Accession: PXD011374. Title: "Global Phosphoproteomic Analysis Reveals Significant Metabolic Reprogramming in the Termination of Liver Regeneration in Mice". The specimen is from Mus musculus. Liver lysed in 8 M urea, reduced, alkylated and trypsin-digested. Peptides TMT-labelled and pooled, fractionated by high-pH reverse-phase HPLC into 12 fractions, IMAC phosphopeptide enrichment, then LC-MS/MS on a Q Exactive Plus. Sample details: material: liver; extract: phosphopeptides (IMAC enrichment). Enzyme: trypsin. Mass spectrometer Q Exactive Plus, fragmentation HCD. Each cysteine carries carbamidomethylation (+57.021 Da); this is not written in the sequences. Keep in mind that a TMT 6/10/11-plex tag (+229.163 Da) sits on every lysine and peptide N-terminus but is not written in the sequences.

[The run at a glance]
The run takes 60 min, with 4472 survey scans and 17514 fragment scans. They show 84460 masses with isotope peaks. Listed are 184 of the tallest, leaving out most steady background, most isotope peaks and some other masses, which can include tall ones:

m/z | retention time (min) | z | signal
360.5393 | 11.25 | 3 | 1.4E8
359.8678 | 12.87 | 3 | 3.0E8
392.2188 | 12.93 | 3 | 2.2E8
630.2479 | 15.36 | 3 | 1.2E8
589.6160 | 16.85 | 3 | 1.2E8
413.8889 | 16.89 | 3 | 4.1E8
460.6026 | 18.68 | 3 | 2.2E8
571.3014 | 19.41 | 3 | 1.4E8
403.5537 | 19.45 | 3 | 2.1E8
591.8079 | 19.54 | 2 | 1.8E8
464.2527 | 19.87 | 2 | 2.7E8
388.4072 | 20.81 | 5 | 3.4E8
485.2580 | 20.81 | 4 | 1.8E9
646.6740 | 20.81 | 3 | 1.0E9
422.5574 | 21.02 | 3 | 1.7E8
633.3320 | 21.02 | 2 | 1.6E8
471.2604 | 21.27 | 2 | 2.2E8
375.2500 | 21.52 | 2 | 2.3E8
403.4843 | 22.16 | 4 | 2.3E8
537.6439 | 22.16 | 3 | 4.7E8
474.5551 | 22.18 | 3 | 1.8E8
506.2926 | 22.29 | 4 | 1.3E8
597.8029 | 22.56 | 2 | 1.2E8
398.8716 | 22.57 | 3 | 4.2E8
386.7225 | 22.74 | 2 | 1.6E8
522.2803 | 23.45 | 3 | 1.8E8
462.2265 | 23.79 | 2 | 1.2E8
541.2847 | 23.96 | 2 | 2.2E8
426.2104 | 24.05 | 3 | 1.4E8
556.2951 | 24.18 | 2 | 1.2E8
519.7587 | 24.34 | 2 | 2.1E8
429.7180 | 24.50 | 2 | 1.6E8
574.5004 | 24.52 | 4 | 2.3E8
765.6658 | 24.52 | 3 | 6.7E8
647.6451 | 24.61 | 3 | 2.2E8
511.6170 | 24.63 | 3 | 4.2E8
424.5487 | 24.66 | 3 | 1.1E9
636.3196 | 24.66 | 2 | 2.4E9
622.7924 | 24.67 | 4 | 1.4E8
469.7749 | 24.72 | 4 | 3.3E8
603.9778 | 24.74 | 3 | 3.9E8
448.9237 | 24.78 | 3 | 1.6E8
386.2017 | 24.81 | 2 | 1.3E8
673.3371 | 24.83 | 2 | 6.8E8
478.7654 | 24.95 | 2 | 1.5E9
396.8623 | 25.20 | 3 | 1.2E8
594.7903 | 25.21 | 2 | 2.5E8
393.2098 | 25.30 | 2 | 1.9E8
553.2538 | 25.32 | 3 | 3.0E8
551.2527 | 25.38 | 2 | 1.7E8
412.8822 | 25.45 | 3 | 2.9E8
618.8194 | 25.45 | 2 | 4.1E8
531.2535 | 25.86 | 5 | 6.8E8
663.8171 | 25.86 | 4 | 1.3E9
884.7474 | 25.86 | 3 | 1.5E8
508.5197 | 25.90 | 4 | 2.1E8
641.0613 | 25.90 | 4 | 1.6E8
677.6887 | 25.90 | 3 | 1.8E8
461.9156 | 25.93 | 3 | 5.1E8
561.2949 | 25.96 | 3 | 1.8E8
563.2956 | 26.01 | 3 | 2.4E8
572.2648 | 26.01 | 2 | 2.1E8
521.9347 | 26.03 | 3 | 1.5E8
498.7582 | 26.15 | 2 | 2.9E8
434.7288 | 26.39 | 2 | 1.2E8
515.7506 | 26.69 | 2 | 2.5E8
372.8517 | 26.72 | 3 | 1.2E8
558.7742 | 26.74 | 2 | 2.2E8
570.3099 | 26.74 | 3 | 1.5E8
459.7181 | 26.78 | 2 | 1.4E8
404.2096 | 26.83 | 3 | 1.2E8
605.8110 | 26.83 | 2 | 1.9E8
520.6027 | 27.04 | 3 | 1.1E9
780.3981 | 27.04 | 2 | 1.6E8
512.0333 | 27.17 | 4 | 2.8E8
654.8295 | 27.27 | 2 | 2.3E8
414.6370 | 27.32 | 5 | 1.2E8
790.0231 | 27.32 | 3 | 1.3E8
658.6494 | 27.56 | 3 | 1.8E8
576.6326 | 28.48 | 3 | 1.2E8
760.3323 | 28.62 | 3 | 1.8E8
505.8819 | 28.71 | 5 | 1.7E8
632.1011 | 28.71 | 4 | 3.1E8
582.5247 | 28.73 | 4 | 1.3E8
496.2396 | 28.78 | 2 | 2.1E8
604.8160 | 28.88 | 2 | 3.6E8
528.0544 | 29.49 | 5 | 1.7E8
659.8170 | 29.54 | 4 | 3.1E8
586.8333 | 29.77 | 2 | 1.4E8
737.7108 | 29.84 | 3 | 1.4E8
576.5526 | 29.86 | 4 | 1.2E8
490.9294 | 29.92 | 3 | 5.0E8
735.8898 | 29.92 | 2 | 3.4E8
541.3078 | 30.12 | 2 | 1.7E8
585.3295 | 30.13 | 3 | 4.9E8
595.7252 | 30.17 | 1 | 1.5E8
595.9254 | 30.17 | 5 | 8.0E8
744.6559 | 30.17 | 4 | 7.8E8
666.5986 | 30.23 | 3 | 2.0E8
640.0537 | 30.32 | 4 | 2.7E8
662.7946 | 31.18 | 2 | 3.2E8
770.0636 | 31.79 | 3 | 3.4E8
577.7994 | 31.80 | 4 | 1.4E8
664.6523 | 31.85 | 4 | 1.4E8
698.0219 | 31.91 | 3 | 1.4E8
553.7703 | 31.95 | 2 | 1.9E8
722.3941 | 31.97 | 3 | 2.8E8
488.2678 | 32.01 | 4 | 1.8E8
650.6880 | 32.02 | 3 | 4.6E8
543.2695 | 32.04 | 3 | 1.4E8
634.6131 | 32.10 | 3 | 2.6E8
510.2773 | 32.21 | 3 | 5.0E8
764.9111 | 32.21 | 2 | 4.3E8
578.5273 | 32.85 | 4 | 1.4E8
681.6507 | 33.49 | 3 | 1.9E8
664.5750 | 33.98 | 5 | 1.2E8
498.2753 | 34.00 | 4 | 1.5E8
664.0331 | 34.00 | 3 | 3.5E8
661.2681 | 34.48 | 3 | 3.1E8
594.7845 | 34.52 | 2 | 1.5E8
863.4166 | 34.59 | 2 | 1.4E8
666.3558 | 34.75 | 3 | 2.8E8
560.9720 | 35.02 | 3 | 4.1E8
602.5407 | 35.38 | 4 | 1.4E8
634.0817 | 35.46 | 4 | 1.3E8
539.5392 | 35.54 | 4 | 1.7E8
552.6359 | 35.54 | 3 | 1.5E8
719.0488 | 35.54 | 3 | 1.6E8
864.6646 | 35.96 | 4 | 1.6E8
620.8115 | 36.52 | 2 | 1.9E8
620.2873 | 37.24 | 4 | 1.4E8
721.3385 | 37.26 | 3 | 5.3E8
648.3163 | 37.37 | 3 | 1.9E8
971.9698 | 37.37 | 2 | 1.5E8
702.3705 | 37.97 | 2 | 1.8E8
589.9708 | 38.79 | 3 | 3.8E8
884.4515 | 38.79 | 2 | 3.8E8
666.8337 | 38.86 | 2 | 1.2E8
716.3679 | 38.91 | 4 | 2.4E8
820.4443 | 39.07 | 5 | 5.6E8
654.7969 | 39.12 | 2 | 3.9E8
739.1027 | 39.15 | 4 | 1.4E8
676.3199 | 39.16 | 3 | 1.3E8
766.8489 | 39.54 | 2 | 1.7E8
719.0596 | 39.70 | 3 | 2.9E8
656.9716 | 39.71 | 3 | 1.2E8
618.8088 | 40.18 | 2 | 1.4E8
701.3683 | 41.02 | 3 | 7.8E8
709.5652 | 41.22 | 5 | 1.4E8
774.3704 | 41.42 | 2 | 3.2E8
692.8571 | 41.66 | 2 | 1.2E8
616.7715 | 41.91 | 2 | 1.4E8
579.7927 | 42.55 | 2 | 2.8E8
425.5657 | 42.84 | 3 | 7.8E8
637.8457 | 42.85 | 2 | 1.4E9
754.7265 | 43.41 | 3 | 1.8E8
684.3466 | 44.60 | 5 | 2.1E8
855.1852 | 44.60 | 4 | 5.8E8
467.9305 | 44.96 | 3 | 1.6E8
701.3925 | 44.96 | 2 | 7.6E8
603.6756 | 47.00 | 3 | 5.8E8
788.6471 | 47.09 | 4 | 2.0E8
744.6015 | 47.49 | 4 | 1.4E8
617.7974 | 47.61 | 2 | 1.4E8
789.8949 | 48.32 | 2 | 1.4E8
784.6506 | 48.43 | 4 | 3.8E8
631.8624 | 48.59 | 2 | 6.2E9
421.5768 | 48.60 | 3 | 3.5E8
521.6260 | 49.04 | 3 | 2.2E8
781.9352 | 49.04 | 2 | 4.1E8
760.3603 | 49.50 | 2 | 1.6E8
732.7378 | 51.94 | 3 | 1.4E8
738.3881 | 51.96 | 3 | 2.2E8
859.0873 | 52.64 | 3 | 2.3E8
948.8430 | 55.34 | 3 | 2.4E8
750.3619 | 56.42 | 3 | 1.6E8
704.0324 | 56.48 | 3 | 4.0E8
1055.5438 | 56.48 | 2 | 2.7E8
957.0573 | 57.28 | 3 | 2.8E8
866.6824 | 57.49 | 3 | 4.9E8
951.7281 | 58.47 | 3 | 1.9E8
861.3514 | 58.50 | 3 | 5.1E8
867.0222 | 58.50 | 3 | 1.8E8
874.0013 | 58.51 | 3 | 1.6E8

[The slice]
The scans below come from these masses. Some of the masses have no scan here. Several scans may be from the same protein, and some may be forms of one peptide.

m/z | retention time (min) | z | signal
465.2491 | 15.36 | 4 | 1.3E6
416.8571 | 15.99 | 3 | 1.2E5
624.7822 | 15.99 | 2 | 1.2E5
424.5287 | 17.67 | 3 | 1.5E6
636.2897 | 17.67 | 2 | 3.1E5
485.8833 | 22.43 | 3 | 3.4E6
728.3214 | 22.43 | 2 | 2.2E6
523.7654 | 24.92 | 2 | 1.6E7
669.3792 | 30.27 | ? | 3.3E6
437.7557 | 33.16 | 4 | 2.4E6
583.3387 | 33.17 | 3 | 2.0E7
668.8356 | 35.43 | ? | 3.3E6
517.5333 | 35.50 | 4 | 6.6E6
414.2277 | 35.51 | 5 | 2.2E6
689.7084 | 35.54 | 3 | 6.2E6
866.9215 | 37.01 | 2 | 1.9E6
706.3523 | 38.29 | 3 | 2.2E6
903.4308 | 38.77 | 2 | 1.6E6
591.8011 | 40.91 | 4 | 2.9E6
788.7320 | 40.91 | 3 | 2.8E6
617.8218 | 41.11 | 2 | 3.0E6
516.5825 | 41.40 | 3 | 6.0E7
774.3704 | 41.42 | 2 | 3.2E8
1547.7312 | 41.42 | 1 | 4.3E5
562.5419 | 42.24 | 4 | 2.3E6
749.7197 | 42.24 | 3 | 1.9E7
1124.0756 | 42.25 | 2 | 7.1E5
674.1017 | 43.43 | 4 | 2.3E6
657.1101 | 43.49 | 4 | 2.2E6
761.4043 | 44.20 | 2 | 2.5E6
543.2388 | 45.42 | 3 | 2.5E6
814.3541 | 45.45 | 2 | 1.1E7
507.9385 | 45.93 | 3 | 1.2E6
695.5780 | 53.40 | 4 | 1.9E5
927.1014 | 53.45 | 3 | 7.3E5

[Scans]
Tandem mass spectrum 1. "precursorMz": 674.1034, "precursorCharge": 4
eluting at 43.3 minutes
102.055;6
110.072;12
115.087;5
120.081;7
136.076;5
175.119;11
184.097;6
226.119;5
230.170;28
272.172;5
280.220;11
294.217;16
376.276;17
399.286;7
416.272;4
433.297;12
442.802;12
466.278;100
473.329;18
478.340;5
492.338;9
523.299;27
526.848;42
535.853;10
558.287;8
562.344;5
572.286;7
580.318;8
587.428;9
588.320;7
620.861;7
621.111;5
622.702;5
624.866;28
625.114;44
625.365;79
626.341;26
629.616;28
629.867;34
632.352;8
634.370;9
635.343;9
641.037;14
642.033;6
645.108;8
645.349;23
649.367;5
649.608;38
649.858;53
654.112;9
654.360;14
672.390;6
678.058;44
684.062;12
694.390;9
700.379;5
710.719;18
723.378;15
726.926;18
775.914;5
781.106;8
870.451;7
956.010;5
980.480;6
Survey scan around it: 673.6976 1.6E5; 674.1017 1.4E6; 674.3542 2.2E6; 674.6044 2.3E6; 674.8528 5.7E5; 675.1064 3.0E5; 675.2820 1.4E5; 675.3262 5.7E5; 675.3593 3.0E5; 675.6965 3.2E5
Fragment matches: 175.119 [y1] | 272.172 [y2] | 466.278 [y4] | 572.286 [y10++] | 587.428 [b1] | 294.217 [b1++] | 399.286 [b3++] | 442.802 [b4++] | 492.338 [b5++] | 775.914 [b10++] | 632.352 [y6-H3PO4] | 523.299 [y10-H3PO4++] | 723.378 [y14-H3PO4++] | 526.848 [b6-H3PO4++] | 726.926 [b10-H3PO4++] | 649.608 [parent-H3PO4++++] | 230.170 [intact tag] | 649.858 [parent-H3PO4++++ isotope]
Sequence: KPLSVS(ph)PSTDGLRSPS(ph)PPPR (likely); alternatively KPLSVS(ph)PSTDGLRS(ph)PSPPPR (long shot)
The doubt is over which residue is modified.
Protein: Isoform 2 of Sorbin and SH3 domain-containing protein 2 (Sorbs2, Q3UTJ2-2) (or a close relative)

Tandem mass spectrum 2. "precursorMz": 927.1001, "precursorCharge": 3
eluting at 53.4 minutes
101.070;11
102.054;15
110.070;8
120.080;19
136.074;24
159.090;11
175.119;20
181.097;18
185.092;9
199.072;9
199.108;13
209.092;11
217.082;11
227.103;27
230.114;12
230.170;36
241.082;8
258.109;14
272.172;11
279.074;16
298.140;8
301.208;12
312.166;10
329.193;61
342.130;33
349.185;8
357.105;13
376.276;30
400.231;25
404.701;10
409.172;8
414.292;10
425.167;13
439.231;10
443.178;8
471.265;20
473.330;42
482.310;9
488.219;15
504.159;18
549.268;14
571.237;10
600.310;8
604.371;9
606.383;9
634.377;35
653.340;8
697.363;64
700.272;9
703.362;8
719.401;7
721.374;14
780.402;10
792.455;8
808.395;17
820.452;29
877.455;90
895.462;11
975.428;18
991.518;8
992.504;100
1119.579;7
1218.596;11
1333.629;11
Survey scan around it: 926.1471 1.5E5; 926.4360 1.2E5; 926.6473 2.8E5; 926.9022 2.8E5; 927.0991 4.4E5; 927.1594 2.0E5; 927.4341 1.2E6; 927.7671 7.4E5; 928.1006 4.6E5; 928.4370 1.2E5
Fragment matches: 175.119 [y1] | 329.193 [y3] | 400.231 [y4] | 471.265 [y5] | 600.310 [y6] | 697.363 [y7] | 349.185 [y7++] | 975.428 [y9] | 488.219 [y9++] | 301.208 [b1] | 414.292 [b2] | 634.377 [b4] | 820.452 [b5] | 992.504 [b7] | 1218.596 [b9] | 1333.629 [b10] | 312.166 [y3-NH3] | 780.402 [y8-H3PO4] | 877.455 [y9-H3PO4] | 439.231 [y9-H3PO4++] | 1119.579 [y11-H3PO4] | 606.383 [a4] | 199.072 [internal-DT-H2O] | 199.108 [internal-PE-CO] | 209.092 [internal-PE-H2O] | 217.082 [internal-DT] | 227.103 [internal-PE] | 230.114 [internal-TQ] | 258.109 [internal-QE] | 279.074 [internal-PT(ph)] | 298.140 [internal-PEA] | 342.130 [internal-DPE] | 443.178 [internal-PEDT] | 571.237 [internal-PEDTQ] | 101.070 [immonium Q] | 102.054 [immonium E] | 136.074 [immonium Y] | 159.090 [immonium W] | 230.170 [intact tag]
Sequence: ALGYWGDPEDTQELPT(ph)PEAAPGR (near certain)
Protein: E3 ubiquitin-protein ligase RNF149 (Rnf149, Q3U2C5)

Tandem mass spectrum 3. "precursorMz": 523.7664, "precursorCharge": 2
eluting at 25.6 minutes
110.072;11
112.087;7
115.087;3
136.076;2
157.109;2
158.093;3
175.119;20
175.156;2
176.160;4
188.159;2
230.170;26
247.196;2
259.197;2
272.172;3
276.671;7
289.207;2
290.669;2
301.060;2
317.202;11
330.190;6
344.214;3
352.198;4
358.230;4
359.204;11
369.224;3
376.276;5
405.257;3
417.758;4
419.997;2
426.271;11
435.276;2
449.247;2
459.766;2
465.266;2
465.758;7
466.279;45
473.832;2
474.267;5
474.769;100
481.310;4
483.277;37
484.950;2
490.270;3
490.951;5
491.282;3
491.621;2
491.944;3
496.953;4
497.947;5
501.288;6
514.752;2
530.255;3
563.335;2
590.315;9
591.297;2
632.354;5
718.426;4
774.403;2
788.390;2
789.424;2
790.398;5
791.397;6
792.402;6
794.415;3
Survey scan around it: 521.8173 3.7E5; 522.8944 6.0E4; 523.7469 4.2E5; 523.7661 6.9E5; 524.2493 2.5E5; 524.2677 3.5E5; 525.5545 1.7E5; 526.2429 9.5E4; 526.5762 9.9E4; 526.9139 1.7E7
Fragment matches: 175.119 [y1] | 272.172 [y2] | 369.224 [y3] | 466.279 [y4] | 317.202 [b1] | 157.109 [y1-H2O] | 158.093 [y1-NH3] | 352.198 [y3-NH3] | 449.247 [y4-NH3] | 632.354 [y6-H3PO4] | 483.277 [b3-H3PO4] | 289.207 [a1] | 112.087 [immonium R-NH3] | 230.170 [intact tag]
Sequence: SPS(ph)PPPR (near certain)
Protein: Isoform 2 of Sorbin and SH3 domain-containing protein 2 (Sorbs2, Q3UTJ2-2) (or a close relative)

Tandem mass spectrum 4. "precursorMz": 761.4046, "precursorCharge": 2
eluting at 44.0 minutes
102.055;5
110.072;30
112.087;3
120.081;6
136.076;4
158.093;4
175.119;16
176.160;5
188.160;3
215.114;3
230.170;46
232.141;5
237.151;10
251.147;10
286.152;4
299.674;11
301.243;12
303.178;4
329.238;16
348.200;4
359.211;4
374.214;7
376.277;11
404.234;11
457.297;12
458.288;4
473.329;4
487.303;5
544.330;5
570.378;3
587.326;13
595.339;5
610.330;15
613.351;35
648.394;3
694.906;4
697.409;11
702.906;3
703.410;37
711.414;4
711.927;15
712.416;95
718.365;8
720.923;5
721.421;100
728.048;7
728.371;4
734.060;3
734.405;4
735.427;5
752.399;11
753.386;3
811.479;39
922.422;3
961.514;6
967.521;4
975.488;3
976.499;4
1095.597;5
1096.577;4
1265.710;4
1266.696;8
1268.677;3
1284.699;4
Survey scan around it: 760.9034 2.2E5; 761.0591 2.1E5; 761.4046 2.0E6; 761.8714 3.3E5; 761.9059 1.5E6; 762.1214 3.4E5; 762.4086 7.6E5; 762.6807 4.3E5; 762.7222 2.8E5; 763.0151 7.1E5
Fragment matches: 175.119 [y1] | 232.141 [y2] | 303.178 [y3] | 374.214 [y4] | 487.303 [y5] | 811.479 [y8] | 329.238 [b1] | 457.297 [b2] | 544.330 [b3] | 922.422 [b6] | 158.093 [y1-NH3] | 215.114 [y2-NH3] | 286.152 [y3-NH3] | 1095.597 [y11-H3PO4] | 613.351 [b4-H3PO4] | 301.243 [a1] | 712.416 [parent-H3PO4++] | 752.399 [parent-H2O++] | 112.087 [immonium R-NH3] | 230.170 [intact tag]
Sequence: VQSS(ph)PNLLAAGR (near certain)
Protein: Isoform 2 of Sorbin and SH3 domain-containing protein 2 (Sorbs2, Q3UTJ2-2) (or a close relative)

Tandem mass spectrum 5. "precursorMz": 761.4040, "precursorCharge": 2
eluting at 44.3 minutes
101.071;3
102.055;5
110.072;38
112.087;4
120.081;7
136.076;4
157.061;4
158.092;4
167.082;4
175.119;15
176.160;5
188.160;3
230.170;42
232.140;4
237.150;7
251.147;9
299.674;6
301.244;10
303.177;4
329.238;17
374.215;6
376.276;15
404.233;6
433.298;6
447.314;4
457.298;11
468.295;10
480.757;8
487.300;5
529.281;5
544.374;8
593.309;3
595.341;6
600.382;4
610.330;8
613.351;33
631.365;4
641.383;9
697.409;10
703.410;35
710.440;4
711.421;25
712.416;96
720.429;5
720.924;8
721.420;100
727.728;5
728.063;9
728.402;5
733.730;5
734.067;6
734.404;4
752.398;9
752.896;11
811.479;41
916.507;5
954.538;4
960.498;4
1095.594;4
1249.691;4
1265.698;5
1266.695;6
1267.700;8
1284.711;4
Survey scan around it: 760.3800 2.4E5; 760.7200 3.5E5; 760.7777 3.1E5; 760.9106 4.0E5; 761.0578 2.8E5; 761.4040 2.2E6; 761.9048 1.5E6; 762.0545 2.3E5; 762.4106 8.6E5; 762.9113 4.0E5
The same precursor as scan 4 and at about the same time. Shared peaks include that scan's b1, b2, y1, y2, y3, y4, y5 and y8.
Fragment matches: 175.119 [y1] | 232.140 [y2] | 303.177 [y3] | 374.215 [y4] | 487.300 [y5] | 600.382 [y6] | 811.479 [y8] | 329.238 [b1] | 457.298 [b2] | 158.092 [y1-NH3] | 1095.594 [y11-H3PO4] | 613.351 [b4-H3PO4] | 301.244 [a1] | 712.416 [parent-H3PO4++] | 752.398 [parent-H2O++] | 752.896 [parent-NH3++] | 101.071 [immonium Q] | 112.087 [immonium R-NH3] | 230.170 [intact tag]
Sequence: VQSS(ph)PNLLAAGR (likely); alternatively VQS(ph)SPNLLAAGR (long shot)
The doubt is over which residue is modified.
Protein: Isoform 2 of Sorbin and SH3 domain-containing protein 2 (Sorbs2, Q3UTJ2-2) (or a close relative)

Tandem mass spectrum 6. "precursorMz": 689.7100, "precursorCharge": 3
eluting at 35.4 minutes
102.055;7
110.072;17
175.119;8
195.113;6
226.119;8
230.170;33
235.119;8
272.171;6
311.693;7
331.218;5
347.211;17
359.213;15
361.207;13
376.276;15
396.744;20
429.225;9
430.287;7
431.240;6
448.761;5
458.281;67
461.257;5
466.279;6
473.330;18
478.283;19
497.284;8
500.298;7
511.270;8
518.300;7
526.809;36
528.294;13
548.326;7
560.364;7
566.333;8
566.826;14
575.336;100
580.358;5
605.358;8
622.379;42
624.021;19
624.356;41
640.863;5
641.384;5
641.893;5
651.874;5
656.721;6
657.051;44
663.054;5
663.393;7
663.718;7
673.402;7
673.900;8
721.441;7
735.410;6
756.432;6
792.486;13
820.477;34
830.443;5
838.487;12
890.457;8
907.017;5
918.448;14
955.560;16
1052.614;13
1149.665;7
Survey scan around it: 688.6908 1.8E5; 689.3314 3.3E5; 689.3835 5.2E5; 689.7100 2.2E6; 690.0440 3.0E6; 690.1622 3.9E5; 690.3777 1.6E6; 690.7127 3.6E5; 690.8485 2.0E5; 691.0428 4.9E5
Fragment matches: 175.119 [y1] | 272.171 [y2] | 622.379 [y5] | 311.693 [y5++] | 721.441 [y6] | 955.560 [y8] | 478.283 [y8++] | 1052.614 [y9] | 526.809 [y9++] | 1149.665 [y10] | 575.336 [y10++] | 673.402 [y12++] | 359.213 [b1] | 458.281 [b2] | 918.448 [b6] | 605.358 [y5-NH3] | 518.300 [y9-NH3++] | 566.826 [y10-NH3++] | 756.432 [y14-H3PO4++] | 624.356 [b4-H3PO4] | 820.477 [b6-H3PO4] | 331.218 [a1] | 430.287 [a2] | 890.457 [a6] | 657.051 [parent-H3PO4+++] | 195.113 [internal-PP] | 235.119 [internal-PH] | 429.225 [internal-PPPH] | 431.240 [internal-PPHV] | 528.294 [internal-PPPHV] | 102.055 [immonium E] | 110.072 [immonium H] | 230.170 [intact tag] | 673.900 [y12++ isotope]
Sequence: EVPS(ph)PVPPPHVPPRPR (near certain)
Protein: Isoform 2 of Sorbin and SH3 domain-containing protein 2 (Sorbs2, Q3UTJ2-2) (or a close relative)

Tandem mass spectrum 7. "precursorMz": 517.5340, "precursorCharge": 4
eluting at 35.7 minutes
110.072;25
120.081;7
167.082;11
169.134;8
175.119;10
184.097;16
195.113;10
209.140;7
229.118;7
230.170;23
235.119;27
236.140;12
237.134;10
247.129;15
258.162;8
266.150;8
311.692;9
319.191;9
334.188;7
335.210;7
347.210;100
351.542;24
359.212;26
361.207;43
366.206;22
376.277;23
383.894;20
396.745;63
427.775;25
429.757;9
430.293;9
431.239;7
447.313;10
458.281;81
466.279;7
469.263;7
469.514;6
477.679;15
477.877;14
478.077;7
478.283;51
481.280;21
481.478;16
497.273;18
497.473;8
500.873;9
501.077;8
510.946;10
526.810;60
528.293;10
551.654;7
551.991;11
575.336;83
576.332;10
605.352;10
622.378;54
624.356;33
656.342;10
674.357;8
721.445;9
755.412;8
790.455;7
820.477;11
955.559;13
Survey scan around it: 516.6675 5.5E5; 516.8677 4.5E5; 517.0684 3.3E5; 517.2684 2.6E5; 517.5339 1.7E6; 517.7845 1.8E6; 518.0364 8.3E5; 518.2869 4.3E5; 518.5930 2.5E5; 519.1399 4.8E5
The same neutral mass as scan 6, in a different charge state and at about the same time. Shared peaks include scan 6's y1, y5, y5++, y6, y8, y8++, y9++ and y10++.
Fragment matches: 175.119 [y1] | 622.378 [y5] | 311.692 [y5++] | 721.445 [y6] | 429.757 [y7++] | 955.559 [y8] | 478.283 [y8++] | 319.191 [y8+++] | 526.810 [y9++] | 351.542 [y9+++] | 575.336 [y10++] | 383.894 [y10+++] | 359.212 [b1] | 458.281 [b2] | 605.352 [y5-NH3] | 624.356 [b4-H3PO4] | 820.477 [b6-H3PO4] | 195.113 [internal-PP] | 209.140 [internal-HV-CO] | 235.119 [internal-PH] | 237.134 [internal-HV] | 334.188 [internal-PHV] | 431.239 [internal-PPHV] | 528.293 [internal-PPPHV] | 110.072 [immonium H] | 230.170 [intact tag]
Sequence: EVPS(ph)PVPPPHVPPRPR (near certain)
Protein: Isoform 2 of Sorbin and SH3 domain-containing protein 2 (Sorbs2, Q3UTJ2-2) (or a close relative)

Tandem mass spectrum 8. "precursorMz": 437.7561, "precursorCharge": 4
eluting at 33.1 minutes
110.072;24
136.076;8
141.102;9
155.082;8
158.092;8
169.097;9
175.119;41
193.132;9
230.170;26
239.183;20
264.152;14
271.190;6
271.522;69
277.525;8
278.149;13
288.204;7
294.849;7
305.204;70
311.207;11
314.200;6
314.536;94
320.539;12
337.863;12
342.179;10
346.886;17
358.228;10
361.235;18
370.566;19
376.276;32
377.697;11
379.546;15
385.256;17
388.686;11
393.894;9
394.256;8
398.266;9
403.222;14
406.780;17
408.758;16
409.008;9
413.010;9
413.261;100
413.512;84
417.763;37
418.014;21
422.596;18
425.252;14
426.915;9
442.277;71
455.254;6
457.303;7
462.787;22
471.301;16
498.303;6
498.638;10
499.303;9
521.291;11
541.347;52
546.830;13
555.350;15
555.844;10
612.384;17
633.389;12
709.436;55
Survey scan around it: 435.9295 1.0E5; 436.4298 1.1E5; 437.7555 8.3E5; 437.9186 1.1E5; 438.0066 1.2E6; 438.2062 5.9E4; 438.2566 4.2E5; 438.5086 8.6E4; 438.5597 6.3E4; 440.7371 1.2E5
Fragment matches: 175.119 [y1] | 288.204 [y2] | 385.256 [y3] | 193.132 [y3++] | 442.277 [y4] | 541.347 [y5] | 612.384 [y6] | 709.436 [y7] | 379.546 [b5+++] | 403.222 [b6+++] | 455.254 [b8+++] | 158.092 [y1-NH3] | 425.252 [y4-NH3] | 406.780 [b3-H3PO4++] | 471.301 [b4-H3PO4++] | 555.350 [b6-H3PO4++] | 633.389 [b8-H3PO4++] | 413.261 [parent-H3PO4++++] | 230.170 [intact tag] | 413.512 [parent-H3PO4++++ isotope]
Sequence: RKS(ph)EPAVGPLR (near certain)
Protein: Isoform 2 of Sorbin and SH3 domain-containing protein 2 (Sorbs2, Q3UTJ2-2) (or a close relative)

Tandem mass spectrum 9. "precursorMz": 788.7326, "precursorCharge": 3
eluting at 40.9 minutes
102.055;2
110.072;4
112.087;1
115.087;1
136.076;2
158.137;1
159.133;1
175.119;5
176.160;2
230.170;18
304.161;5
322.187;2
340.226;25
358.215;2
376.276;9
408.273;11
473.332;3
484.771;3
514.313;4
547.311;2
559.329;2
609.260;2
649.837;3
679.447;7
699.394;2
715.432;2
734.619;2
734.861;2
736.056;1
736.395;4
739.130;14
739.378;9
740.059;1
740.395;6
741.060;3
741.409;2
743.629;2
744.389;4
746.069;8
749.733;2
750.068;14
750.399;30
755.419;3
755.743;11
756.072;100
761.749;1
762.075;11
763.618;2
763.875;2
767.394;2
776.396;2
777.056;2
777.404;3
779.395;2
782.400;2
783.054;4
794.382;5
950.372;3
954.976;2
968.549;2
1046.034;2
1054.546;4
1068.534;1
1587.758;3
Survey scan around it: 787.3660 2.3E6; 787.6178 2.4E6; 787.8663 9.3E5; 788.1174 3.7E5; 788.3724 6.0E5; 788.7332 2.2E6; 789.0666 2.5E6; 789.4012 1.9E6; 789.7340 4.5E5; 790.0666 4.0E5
Fragment matches: 376.276 [y1] | 679.447 [y3] | 340.226 [y3++] | 649.837 [y10++] | 559.329 [b3] | 715.432 [b4] | 358.215 [b4++] | 776.396 [y13-H3PO4++] | 968.549 [b7-H3PO4] | 484.771 [b7-H3PO4++] | 1587.758 [b14-H3PO4] | 794.382 [b14-H3PO4++] | 756.072 [parent-H3PO4+++] | 783.054 [parent-NH3+++] | 102.055 [immonium E] | 112.087 [immonium R-NH3] | 230.170 [intact tag]
Sequence: SLERPSS(ph)SASMAGDFRK (toss-up); alternatively SLERPS(ph)SSASMAGDFRK (toss-up)
The doubt is over which residue is modified.
Protein: Isoform 2 of Sorbin and SH3 domain-containing protein 2 (Sorbs2, Q3UTJ2-2) (or a close relative)

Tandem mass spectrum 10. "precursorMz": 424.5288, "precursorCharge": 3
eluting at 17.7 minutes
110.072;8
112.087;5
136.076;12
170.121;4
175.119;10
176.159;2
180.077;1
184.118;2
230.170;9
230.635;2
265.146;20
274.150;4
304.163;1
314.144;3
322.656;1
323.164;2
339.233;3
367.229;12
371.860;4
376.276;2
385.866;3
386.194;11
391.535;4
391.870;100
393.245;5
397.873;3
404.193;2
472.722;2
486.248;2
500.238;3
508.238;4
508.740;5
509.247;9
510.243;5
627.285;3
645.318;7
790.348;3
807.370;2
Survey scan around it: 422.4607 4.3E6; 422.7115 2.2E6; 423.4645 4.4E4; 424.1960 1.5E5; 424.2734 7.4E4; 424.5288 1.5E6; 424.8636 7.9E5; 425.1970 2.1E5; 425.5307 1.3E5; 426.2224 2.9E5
Fragment matches: 175.119 [y1] | 304.163 [y2] | 230.635 [y3++] | 367.229 [b1] | 184.118 [b1++] | 645.318 [b3] | 323.164 [b3++] | 265.146 [y4-H3PO4++] | 322.656 [y5-H3PO4++] | 807.370 [y6-H3PO4] | 404.193 [y6-H3PO4++] | 339.233 [a1] | 391.870 [parent-H3PO4+++] | 110.072 [immonium H] | 112.087 [immonium R-NH3] | 136.076 [immonium Y] | 230.170 [intact tag]
Sequence: HYDS(ph)RER (near certain)
Protein: ATPase PAAT (Paat, Q9D2Q3)

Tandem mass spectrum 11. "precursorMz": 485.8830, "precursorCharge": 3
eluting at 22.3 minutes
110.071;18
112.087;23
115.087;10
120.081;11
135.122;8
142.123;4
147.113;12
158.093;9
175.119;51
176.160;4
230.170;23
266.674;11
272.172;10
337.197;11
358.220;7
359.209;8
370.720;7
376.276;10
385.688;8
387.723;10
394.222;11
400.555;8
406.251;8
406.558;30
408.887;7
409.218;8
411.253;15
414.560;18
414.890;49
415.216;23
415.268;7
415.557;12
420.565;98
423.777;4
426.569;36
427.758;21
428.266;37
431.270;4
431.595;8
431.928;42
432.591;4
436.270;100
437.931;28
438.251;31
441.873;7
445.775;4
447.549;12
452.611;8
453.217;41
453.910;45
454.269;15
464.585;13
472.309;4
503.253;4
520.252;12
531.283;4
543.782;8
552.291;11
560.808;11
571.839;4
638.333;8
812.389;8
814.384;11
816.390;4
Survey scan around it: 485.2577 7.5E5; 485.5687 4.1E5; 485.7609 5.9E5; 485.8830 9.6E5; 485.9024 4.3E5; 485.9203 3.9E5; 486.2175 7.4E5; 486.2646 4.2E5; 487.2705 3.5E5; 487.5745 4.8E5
Fragment matches: 175.119 [y1] | 359.209 [b1] | 158.093 [y1-NH3] | 520.252 [y4-H3PO4] | 370.720 [b4-H3PO4++] | 453.217 [parent-H3PO4+++] | 112.087 [immonium R-NH3] | 120.081 [immonium F] | 230.170 [intact tag]
Sequence: ERS(ph)RS(ph)FER (very likely)
Protein: Cyclin-L1 (Ccnl1, Q52KE7)

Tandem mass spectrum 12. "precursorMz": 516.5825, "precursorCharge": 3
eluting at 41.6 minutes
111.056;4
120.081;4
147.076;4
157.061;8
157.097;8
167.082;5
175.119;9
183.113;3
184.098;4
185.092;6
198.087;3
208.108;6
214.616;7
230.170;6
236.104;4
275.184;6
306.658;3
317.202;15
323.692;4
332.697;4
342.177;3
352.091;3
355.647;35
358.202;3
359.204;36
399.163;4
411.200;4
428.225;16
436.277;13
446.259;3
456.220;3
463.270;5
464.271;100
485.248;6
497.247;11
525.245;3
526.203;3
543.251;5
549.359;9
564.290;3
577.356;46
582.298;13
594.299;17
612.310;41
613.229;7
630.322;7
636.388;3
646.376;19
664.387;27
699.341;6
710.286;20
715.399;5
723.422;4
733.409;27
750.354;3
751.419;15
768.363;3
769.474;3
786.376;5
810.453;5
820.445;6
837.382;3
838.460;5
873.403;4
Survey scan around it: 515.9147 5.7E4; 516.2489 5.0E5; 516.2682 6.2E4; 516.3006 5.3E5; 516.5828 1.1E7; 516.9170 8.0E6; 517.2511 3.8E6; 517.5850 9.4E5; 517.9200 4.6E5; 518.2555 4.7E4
Fragment matches: 175.119 [y1] | 359.204 [y3] | 526.203 [y4] | 613.229 [y5] | 710.286 [y6] | 355.647 [y6++] | 399.163 [y7++] | 317.202 [b1] | 464.271 [b2] | 577.356 [b3] | 664.387 [b4] | 751.419 [b5] | 342.177 [y3-NH3] | 428.225 [y4-H3PO4] | 214.616 [y4-H3PO4++] | 612.310 [y6-H3PO4] | 306.658 [y6-H3PO4++] | 699.341 [y7-H3PO4] | 786.376 [y8-H3PO4] | 873.403 [y9-H3PO4] | 446.259 [b2-H2O] | 646.376 [b4-H2O] | 733.409 [b5-H2O] | 820.445 [b6-H2O] | 436.277 [a2] | 549.359 [a3] | 636.388 [a4] | 723.422 [a5] | 157.097 [internal-SP-CO] | 167.082 [internal-SP-H2O] | 185.092 [internal-SP] | 352.091 [internal-PSS(ph)] | 120.081 [immonium F] | 230.170 [intact tag]
Sequence: SFISSSPSS(ph)PSR (near certain)
Protein: Isoform 2 of Sorbin and SH3 domain-containing protein 2 (Sorbs2, Q3UTJ2-2) (or a close relative)

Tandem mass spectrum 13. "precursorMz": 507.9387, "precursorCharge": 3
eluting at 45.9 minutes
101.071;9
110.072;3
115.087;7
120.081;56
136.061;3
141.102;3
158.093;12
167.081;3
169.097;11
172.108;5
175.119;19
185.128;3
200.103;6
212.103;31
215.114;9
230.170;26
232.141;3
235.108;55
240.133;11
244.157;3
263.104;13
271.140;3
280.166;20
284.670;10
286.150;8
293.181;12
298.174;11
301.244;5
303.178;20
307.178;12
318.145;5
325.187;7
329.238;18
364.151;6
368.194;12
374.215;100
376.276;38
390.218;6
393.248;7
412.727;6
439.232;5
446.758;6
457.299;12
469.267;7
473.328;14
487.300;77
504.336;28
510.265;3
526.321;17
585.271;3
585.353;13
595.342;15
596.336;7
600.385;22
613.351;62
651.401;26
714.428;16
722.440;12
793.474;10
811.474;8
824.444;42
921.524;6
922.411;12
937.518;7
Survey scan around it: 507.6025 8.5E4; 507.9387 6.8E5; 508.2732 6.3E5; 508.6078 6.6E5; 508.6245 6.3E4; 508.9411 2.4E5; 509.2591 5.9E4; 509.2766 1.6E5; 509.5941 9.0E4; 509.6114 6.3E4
The same neutral mass as scan 4, at another charge, but 2 min later. A modification may sit on another residue here, which would move the fragments between the two sites. The peaks in common include scan 4's b1, b2, y1, y2, y3, y4, y5 and y8.
Fragment matches: 175.119 [y1] | 232.141 [y2] | 303.178 [y3] | 374.215 [y4] | 487.300 [y5] | 244.157 [y5++] | 600.385 [y6] | 714.428 [y7] | 811.474 [y8] | 329.238 [b1] | 457.299 [b2] | 158.093 [y1-NH3] | 215.114 [y2-NH3] | 286.150 [y3-NH3] | 526.321 [b3-H3PO4] | 613.351 [b4-H3PO4] | 824.444 [b6-H3PO4] | 301.244 [a1] | 185.128 [internal-LA] | 200.103 [internal-AAG] | 212.103 [internal-PN] | 325.187 [internal-PNL] | 101.071 [immonium Q] | 230.170 [intact tag]
Sequence: VQS(ph)SPNLLAAGR (likely); alternatively VQSS(ph)PNLLAAGR (long shot)
The doubt is over which residue is modified.
Protein: Isoform 2 of Sorbin and SH3 domain-containing protein 2 (Sorbs2, Q3UTJ2-2) (or a close relative)

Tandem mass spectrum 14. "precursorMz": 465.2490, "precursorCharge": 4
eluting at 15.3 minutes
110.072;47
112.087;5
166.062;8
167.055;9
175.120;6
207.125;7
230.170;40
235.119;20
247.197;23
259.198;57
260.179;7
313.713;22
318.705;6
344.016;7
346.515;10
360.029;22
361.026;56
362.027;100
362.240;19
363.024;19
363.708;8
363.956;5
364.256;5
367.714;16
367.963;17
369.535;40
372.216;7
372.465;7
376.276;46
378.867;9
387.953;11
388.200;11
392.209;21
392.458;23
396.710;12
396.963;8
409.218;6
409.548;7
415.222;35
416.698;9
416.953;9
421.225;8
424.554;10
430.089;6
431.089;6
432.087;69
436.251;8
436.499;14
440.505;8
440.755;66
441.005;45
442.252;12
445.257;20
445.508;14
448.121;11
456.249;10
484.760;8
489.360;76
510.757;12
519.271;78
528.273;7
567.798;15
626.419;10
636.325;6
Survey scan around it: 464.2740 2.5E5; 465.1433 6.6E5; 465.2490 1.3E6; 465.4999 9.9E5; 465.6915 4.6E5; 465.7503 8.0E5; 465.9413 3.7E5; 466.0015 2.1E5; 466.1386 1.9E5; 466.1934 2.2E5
Fragment matches: 376.276 [y1] | 489.360 [y2] | 626.419 [y3] | 313.713 [y3++] | 362.240 [y4++] | 456.249 [b5++] | 484.760 [b6++] | 519.271 [b7-H3PO4++] | 567.798 [b8-H3PO4++] | 636.325 [b9-H3PO4++] | 440.755 [parent-H3PO4++++] | 110.072 [immonium H] | 112.087 [immonium R-NH3] | 230.170 [intact tag] | 441.005 [parent-H3PO4++++ isotope]
Sequence: RHHNHGS(ph)PHLK (near certain)
Protein: Cyclin-L1 (Ccnl1, Q52KE7)

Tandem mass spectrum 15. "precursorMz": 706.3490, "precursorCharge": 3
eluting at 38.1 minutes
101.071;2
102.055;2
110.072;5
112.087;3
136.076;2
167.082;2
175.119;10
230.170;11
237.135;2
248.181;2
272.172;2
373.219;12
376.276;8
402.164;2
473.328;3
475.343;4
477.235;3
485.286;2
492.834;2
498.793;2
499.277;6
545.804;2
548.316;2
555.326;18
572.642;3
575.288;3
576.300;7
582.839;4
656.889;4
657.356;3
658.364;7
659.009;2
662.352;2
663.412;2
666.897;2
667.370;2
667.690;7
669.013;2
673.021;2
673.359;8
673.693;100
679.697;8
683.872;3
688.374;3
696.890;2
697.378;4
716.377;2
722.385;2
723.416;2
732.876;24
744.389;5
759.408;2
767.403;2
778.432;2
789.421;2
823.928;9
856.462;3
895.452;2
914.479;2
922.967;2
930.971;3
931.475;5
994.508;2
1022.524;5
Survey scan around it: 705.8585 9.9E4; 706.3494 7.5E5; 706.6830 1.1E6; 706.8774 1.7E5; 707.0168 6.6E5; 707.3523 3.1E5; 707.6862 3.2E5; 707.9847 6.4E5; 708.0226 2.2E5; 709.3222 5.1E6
Fragment matches: 175.119 [y1] | 373.219 [y3] | 477.235 [b2] | 576.300 [b3] | 673.359 [b4] | 744.389 [b5] | 499.277 [b7++] | 732.876 [b12++] | 789.421 [b13++] | 555.326 [y5-H3PO4] | 767.403 [y7-H3PO4] | 1022.524 [y10-H3PO4] | 722.385 [y14-H3PO4++] | 823.928 [b14-H3PO4++] | 922.967 [b16-H3PO4++] | 548.316 [a3] | 673.693 [parent-H3PO4+++] | 112.087 [immonium R-NH3] | 230.170 [intact tag]
Sequence: SCVPAPRPSAPDLS(ph)PTR (very likely)
Protein: Isoform 2 of Sorbin and SH3 domain-containing protein 2 (Sorbs2, Q3UTJ2-2) (or a close relative)

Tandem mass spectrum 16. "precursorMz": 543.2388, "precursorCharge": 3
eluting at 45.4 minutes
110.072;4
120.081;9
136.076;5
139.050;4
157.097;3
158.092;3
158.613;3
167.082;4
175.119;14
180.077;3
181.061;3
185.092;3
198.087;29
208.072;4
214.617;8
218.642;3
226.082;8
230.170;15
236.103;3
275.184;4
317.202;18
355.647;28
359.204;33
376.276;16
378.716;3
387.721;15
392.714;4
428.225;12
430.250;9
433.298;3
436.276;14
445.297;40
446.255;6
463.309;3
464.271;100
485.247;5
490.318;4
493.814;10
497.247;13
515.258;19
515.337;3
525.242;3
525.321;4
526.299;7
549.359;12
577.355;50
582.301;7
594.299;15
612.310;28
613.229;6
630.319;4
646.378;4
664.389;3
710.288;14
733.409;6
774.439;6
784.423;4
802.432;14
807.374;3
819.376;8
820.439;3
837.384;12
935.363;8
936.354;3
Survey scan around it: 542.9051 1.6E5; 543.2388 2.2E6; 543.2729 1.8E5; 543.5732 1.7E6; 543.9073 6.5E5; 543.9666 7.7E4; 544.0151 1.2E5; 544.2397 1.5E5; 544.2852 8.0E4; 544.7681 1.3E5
Against scan 12, this peptide measures about 79.97 Da heavier. The peaks in common include scan 12's b2, b3, b4, y1, y3, y5, y6 and y6++.
Fragment matches: 175.119 [y1] | 359.204 [y3] | 613.229 [y5] | 710.288 [y6] | 355.647 [y6++] | 317.202 [b1] | 464.271 [b2] | 577.355 [b3] | 664.389 [b4] | 158.092 [y1-NH3] | 428.225 [y4-H3PO4] | 214.617 [y4-H3PO4++] | 515.258 [y5-H3PO4] | 612.310 [y6-H3PO4] | 646.378 [b4-H2O] | 733.409 [b5-H2O] | 820.439 [b6-H3PO4] | 436.276 [a2] | 549.359 [a3] | 157.097 [internal-PS-CO] | 167.082 [internal-PS-H2O] | 185.092 [internal-PS] | 120.081 [immonium F] | 230.170 [intact tag]
Sequence: SFISSS(ph)PSS(ph)PSR (likely); alternatively SFISS(ph)SPSS(ph)PSR (long shot)
The doubt is over which residue is modified.
Protein: Isoform 2 of Sorbin and SH3 domain-containing protein 2 (Sorbs2, Q3UTJ2-2) (or a close relative)

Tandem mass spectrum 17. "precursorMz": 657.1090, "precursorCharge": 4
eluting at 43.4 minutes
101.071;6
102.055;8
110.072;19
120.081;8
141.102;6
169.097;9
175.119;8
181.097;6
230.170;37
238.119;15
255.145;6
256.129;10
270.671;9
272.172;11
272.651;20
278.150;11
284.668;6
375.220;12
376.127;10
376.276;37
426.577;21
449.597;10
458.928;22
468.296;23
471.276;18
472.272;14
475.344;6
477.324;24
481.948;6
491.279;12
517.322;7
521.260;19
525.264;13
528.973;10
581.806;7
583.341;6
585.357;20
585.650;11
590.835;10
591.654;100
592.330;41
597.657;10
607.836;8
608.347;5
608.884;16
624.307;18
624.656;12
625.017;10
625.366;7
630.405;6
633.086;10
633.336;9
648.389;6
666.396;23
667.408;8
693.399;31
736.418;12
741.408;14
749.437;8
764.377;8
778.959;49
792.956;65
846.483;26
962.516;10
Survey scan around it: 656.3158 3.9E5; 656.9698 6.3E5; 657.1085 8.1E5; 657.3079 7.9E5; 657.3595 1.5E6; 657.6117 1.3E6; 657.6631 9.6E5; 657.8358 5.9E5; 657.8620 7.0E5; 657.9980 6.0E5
Fragment matches: 175.119 [y1] | 272.172 [y2] | 468.296 [y4] | 666.396 [y6] | 521.260 [y9++] | 517.322 [b3] | 630.405 [b4] | 590.835 [b8++] | 426.577 [b9+++] | 458.928 [b10+++] | 736.418 [b11++] | 491.279 [b11+++] | 792.956 [b12++] | 528.973 [b12+++] | 255.145 [y2-NH3] | 648.389 [y6-H2O] | 749.437 [y7-H3PO4] | 375.220 [y7-H3PO4++] | 846.483 [y8-H3PO4] | 472.272 [y9-H3PO4++] | 376.127 [internal-PPT(ph)] | 101.071 [immonium Q] | 102.055 [immonium E] | 110.072 [immonium H] | 230.170 [intact tag]
Sequence: SSILQHERPPPLPPT(ph)PTPVPR (very likely)
Protein: Isoform 2 of Sorbin and SH3 domain-containing protein 2 (Sorbs2, Q3UTJ2-2) (or a close relative)

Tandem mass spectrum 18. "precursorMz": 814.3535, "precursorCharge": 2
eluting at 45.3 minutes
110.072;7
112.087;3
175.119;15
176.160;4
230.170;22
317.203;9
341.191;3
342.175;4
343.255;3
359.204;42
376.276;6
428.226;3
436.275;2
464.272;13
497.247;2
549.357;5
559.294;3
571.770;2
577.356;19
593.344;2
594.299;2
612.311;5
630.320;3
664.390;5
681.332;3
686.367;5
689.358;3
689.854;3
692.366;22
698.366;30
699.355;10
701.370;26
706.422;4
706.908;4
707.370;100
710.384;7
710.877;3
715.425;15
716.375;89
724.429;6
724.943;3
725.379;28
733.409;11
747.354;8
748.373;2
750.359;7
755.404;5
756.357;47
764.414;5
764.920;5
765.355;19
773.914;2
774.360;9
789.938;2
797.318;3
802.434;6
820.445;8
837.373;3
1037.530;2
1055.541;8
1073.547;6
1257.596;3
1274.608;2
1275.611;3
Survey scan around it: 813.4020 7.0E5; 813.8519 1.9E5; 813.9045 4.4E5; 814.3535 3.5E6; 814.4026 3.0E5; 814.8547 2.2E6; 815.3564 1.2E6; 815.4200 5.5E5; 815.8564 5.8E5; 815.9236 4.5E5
Relative to scan 12, the neutral mass is about 79.97 Da heavier. Recurring here: scan 12's b1, b2, b3, b4, y1 and y3.
Fragment matches: 175.119 [y1] | 359.204 [y3] | 797.318 [y7] | 317.203 [b1] | 464.272 [b2] | 577.356 [b3] | 664.390 [b4] | 341.191 [y3-H2O] | 342.175 [y3-NH3] | 428.226 [y4-H3PO4] | 612.311 [y6-H3PO4] | 733.409 [b5-H3PO4] | 820.445 [b6-H3PO4] | 436.275 [a2] | 549.357 [a3] | 112.087 [immonium R-NH3] | 230.170 [intact tag]
Sequence: SFISS(ph)SPSS(ph)PSR (very likely)
Protein: Isoform 2 of Sorbin and SH3 domain-containing protein 2 (Sorbs2, Q3UTJ2-2) (or a close relative)

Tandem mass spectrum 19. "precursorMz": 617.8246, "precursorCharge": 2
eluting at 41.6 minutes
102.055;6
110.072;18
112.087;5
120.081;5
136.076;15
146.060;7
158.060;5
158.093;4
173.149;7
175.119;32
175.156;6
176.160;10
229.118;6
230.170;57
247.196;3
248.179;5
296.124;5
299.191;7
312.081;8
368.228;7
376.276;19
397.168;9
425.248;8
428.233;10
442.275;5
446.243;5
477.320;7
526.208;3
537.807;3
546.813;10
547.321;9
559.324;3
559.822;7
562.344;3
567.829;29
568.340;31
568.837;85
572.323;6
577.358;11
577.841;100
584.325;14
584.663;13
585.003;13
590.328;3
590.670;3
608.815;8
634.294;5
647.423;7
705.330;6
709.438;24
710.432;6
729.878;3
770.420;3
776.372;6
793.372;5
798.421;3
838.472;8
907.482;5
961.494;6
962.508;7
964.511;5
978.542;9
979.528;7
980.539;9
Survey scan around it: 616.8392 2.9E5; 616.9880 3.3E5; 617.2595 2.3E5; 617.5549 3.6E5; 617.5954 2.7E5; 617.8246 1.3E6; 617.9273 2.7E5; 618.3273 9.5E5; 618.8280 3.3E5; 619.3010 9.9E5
Compared with scan 8, this peptide measures about 513.36 Da lighter. Recurring here: scan 8's y1, y4 and y7.
Fragment matches: 175.119 [y1] | 442.275 [y4] | 709.438 [y7] | 838.472 [y8] | 397.168 [b1] | 526.208 [b2] | 793.372 [b5] | 158.093 [y1-NH3] | 368.228 [y3-NH3] | 425.248 [y4-NH3] | 428.233 [b2-H3PO4] | 568.837 [parent-H3PO4++] | 608.815 [parent-H2O++] | 102.055 [immonium E] | 112.087 [immonium R-NH3] | 230.170 [intact tag]
Sequence: S(ph)EPAVGPLR (near certain)
Protein: Isoform 2 of Sorbin and SH3 domain-containing protein 2 (Sorbs2, Q3UTJ2-2) (or a close relative)

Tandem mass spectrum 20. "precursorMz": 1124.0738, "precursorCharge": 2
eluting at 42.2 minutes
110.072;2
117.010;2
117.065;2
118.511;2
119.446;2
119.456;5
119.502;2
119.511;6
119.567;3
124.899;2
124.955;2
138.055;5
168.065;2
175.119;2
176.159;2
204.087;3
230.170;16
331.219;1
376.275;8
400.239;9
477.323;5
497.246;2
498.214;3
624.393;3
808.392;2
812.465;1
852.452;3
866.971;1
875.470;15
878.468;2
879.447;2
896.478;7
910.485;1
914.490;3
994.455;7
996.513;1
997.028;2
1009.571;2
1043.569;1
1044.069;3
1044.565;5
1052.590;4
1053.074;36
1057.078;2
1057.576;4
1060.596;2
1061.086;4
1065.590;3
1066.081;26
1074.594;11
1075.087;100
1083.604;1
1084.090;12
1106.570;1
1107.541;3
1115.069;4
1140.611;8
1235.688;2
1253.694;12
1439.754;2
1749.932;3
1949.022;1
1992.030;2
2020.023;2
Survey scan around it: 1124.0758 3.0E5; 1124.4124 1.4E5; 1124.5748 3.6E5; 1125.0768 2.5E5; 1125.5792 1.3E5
Fragment matches: 376.275 [y1] | 477.323 [y2] | 624.393 [y3] | 812.465 [y5] | 1140.611 [y9] | 1253.694 [y10] | 1439.754 [y12] | 1749.932 [y15] | 875.470 [y15++] | 331.219 [b1] | 498.214 [b2] | 808.392 [b5] | 994.455 [b7] | 1107.541 [b8] | 1235.688 [y10-H2O] | 400.239 [b2-H3PO4] | 896.478 [b7-H3PO4] | 1009.571 [b8-H3PO4] | 1075.087 [parent-H3PO4++] | 1115.069 [parent-H2O++] | 497.246 [internal-PGRAD] | 230.170 [intact tag]
Sequence: TS(ph)PGRADLPGSSSTFTK (near certain)
Protein: Isoform 2 of Sorbin and SH3 domain-containing protein 2 (Sorbs2, Q3UTJ2-2) (or a close relative)

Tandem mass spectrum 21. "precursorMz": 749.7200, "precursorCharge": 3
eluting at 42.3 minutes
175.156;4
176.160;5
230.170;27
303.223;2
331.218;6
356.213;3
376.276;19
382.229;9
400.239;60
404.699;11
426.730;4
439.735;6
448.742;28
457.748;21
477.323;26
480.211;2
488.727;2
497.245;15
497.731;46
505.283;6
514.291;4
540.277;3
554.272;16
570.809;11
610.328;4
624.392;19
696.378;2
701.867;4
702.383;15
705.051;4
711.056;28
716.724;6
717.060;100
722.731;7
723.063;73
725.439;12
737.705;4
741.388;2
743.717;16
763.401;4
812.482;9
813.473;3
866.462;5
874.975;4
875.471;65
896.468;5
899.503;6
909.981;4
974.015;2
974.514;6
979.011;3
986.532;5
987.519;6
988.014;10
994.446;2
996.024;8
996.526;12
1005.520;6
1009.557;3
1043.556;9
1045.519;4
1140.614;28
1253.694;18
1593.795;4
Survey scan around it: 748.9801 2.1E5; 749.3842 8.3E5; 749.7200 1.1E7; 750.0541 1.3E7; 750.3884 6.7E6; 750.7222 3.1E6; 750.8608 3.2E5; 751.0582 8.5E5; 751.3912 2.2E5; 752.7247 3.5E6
Same neutral mass as scan 20, at another charge and at about the same time. Recurring here: that scan's b1, y1, y2, y3, y9, y10 and y15++.
Fragment matches: 376.276 [y1] | 477.323 [y2] | 624.392 [y3] | 725.439 [y4] | 899.503 [y6] | 986.532 [y7] | 1043.556 [y8] | 1140.614 [y9] | 570.809 [y9++] | 1253.694 [y10] | 875.471 [y15++] | 331.218 [b1] | 404.699 [b5++] | 497.731 [b7++] | 554.272 [b8++] | 866.462 [y15-H2O++] | 909.981 [y16-H3PO4++] | 400.239 [b2-H3PO4] | 480.211 [b2-H2O] | 448.742 [b7-H3PO4++] | 488.727 [b7-H2O++] | 1009.557 [b8-H3PO4] | 505.283 [b8-H3PO4++] | 763.401 [b14-H3PO4++] | 303.223 [a1] | 717.060 [parent-H3PO4+++] | 743.717 [parent-H2O+++] | 497.245 [internal-PGRAD] | 610.328 [internal-PGRADL] | 230.170 [intact tag]
Sequence: TS(ph)PGRADLPGSSSTFTK (near certain)
Protein: Isoform 2 of Sorbin and SH3 domain-containing protein 2 (Sorbs2, Q3UTJ2-2) (or a close relative)

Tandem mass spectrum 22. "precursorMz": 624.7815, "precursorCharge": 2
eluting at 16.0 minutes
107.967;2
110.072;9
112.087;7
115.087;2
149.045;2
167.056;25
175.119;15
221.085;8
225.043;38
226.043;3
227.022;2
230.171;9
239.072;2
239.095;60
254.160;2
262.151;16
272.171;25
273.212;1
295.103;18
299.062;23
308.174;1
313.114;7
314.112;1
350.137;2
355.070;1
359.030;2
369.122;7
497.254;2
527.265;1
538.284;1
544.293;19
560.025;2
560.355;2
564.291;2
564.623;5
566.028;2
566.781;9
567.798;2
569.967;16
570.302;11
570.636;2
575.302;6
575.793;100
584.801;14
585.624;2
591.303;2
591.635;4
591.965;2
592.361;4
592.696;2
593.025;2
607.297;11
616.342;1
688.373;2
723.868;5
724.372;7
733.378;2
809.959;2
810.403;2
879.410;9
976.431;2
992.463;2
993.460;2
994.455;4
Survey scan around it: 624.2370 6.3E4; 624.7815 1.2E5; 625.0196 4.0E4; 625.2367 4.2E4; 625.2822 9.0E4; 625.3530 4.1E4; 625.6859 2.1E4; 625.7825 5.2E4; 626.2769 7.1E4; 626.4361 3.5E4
Fragment matches: 175.119 [y1] | 272.171 [y2] | 544.293 [b3] | 810.403 [b5] | 254.160 [y2-H2O] | 607.297 [y5-H3PO4] | 527.265 [b3-NH3] | 879.410 [b6-H3PO4] | 273.212 [a1] | 575.793 [parent-H3PO4++] | 110.072 [immonium H] | 112.087 [immonium R-NH3] | 230.171 [intact tag]
Sequence: AQDHES(ph)PR (very likely)
Protein: a variant or close relative of Isoform 2 of Sorbin and SH3 domain-containing protein 2 (Sorbs2, Q3UTJ2-2)

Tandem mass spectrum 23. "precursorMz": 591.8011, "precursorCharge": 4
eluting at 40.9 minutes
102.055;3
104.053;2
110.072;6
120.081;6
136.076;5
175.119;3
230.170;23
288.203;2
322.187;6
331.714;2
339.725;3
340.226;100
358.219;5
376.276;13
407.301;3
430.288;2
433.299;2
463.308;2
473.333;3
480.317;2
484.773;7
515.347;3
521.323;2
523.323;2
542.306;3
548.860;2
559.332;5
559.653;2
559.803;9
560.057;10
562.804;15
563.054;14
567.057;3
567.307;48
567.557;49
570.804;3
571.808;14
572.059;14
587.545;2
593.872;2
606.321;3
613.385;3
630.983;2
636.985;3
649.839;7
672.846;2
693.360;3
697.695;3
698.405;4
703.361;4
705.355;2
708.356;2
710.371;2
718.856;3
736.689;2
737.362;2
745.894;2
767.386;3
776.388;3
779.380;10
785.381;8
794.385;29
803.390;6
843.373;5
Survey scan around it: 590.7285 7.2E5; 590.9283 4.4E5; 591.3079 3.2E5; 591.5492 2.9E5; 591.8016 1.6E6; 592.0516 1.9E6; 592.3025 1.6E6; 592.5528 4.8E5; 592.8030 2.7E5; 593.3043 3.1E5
Fragment matches: 376.276 [y1] | 340.226 [y3++] | 570.804 [y8++] | 606.321 [y9++] | 649.839 [y10++] | 693.360 [y11++] | 430.288 [b2] | 559.332 [b3] | 358.219 [b4++] | 843.373 [b14++] | 515.347 [y2-NH3] | 331.714 [y3-NH3++] | 776.388 [y13-H3PO4++] | 698.405 [b4-NH3] | 484.773 [b7-H3PO4++] | 672.846 [b11-H3PO4++] | 708.356 [b12-H3PO4++] | 794.385 [b14-H3PO4++] | 567.307 [parent-H3PO4++++] | 587.545 [parent-NH3++++] | 102.055 [immonium E] | 104.053 [immonium M] | 120.081 [immonium F] | 230.170 [intact tag] | 567.557 [parent-H3PO4++++ isotope]
Sequence: SLERPS(ph)SSASMAGDFRK (toss-up); alternatively SLERPSS(ph)SASMAGDFRK (long shot)
The doubt is over which residue is modified.
Protein: Isoform 2 of Sorbin and SH3 domain-containing protein 2 (Sorbs2, Q3UTJ2-2) (or a close relative)

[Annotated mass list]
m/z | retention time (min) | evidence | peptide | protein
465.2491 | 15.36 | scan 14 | RHHNHGS(ph)PHLK | Ccnl1
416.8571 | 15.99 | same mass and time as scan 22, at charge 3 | AQDHES(ph)PR | a variant or close relative of Sorbs2
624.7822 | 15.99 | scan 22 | AQDHES(ph)PR | a variant or close relative of Sorbs2
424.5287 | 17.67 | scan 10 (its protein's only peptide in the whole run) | HYDS(ph)RER | Paat (rests on one peptide)
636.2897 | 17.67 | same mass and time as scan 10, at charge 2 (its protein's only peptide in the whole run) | HYDS(ph)RER | Paat (rests on one peptide)
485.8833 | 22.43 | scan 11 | ERS(ph)RS(ph)FER | Ccnl1
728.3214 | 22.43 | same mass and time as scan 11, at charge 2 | ERS(ph)RS(ph)FER | Ccnl1
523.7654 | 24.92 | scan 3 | SPS(ph)PPPR | Sorbs2 (or a close relative)
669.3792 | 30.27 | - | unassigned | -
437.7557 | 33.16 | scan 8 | RKS(ph)EPAVGPLR | Sorbs2 (or a close relative)
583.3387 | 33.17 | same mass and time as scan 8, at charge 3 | RKS(ph)EPAVGPLR | Sorbs2 (or a close relative)
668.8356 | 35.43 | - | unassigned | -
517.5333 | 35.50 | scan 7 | EVPS(ph)PVPPPHVPPRPR | Sorbs2 (or a close relative)
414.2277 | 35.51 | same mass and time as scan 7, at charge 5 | EVPS(ph)PVPPPHVPPRPR | Sorbs2 (or a close relative)
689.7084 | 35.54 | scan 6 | EVPS(ph)PVPPPHVPPRPR | Sorbs2 (or a close relative)
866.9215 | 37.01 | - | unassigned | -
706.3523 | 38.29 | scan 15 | SCVPAPRPSAPDLS(ph)PTR | Sorbs2 (or a close relative)
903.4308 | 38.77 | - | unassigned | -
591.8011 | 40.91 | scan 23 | SLERPS(ph)SSASMAGDFRK (site uncertain) | Sorbs2 (or a close relative)
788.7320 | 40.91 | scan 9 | SLERPSS(ph)SASMAGDFRK (site uncertain) | Sorbs2 (or a close relative)
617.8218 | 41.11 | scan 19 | S(ph)EPAVGPLR | Sorbs2 (or a close relative)
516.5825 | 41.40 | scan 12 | SFISSSPSS(ph)PSR | Sorbs2 (or a close relative)
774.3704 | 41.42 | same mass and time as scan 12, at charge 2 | SFISSSPSS(ph)PSR | Sorbs2 (or a close relative)
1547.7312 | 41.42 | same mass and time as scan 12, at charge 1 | SFISSSPSS(ph)PSR | Sorbs2 (or a close relative)
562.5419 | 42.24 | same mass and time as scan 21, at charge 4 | TS(ph)PGRADLPGSSSTFTK | Sorbs2 (or a close relative)
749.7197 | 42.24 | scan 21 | TS(ph)PGRADLPGSSSTFTK | Sorbs2 (or a close relative)
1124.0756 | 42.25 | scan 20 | TS(ph)PGRADLPGSSSTFTK | Sorbs2 (or a close relative)
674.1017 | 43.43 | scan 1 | KPLSVS(ph)PSTDGLRSPS(ph)PPPR (site uncertain) | Sorbs2 (or a close relative)
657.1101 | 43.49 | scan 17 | SSILQHERPPPLPPT(ph)PTPVPR | Sorbs2 (or a close relative)
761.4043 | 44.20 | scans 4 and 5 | VQSS(ph)PNLLAAGR | Sorbs2 (or a close relative)
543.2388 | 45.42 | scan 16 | SFISSS(ph)PSS(ph)PSR (site uncertain) | Sorbs2 (or a close relative)
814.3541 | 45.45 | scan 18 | SFISS(ph)SPSS(ph)PSR | Sorbs2 (or a close relative)
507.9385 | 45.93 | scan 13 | VQS(ph)SPNLLAAGR (site uncertain) | Sorbs2 (or a close relative)
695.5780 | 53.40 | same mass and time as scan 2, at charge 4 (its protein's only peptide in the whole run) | ALGYWGDPEDTQELPT(ph)PEAAPGR | Rnf149 (rests on one peptide)
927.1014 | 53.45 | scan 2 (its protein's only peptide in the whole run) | ALGYWGDPEDTQELPT(ph)PEAAPGR | Rnf149 (rests on one peptide)

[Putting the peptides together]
- Scans 1, 3, 4, 5, 6, 7, 8, 9, 12, 13, 15, 16, 17, 18, 19, 20, 21, 22 and 23: 12 peptides of Isoform 2 of Sorbin and SH3 domain-containing protein 2 (Sorbs2, Q3UTJ2-2) or of its close relatives.
- Scans 11 and 14: 2 peptides of Cyclin-L1 (Ccnl1, Q52KE7). These scans cover residues 445-455 and 506-513 of its 532 residues.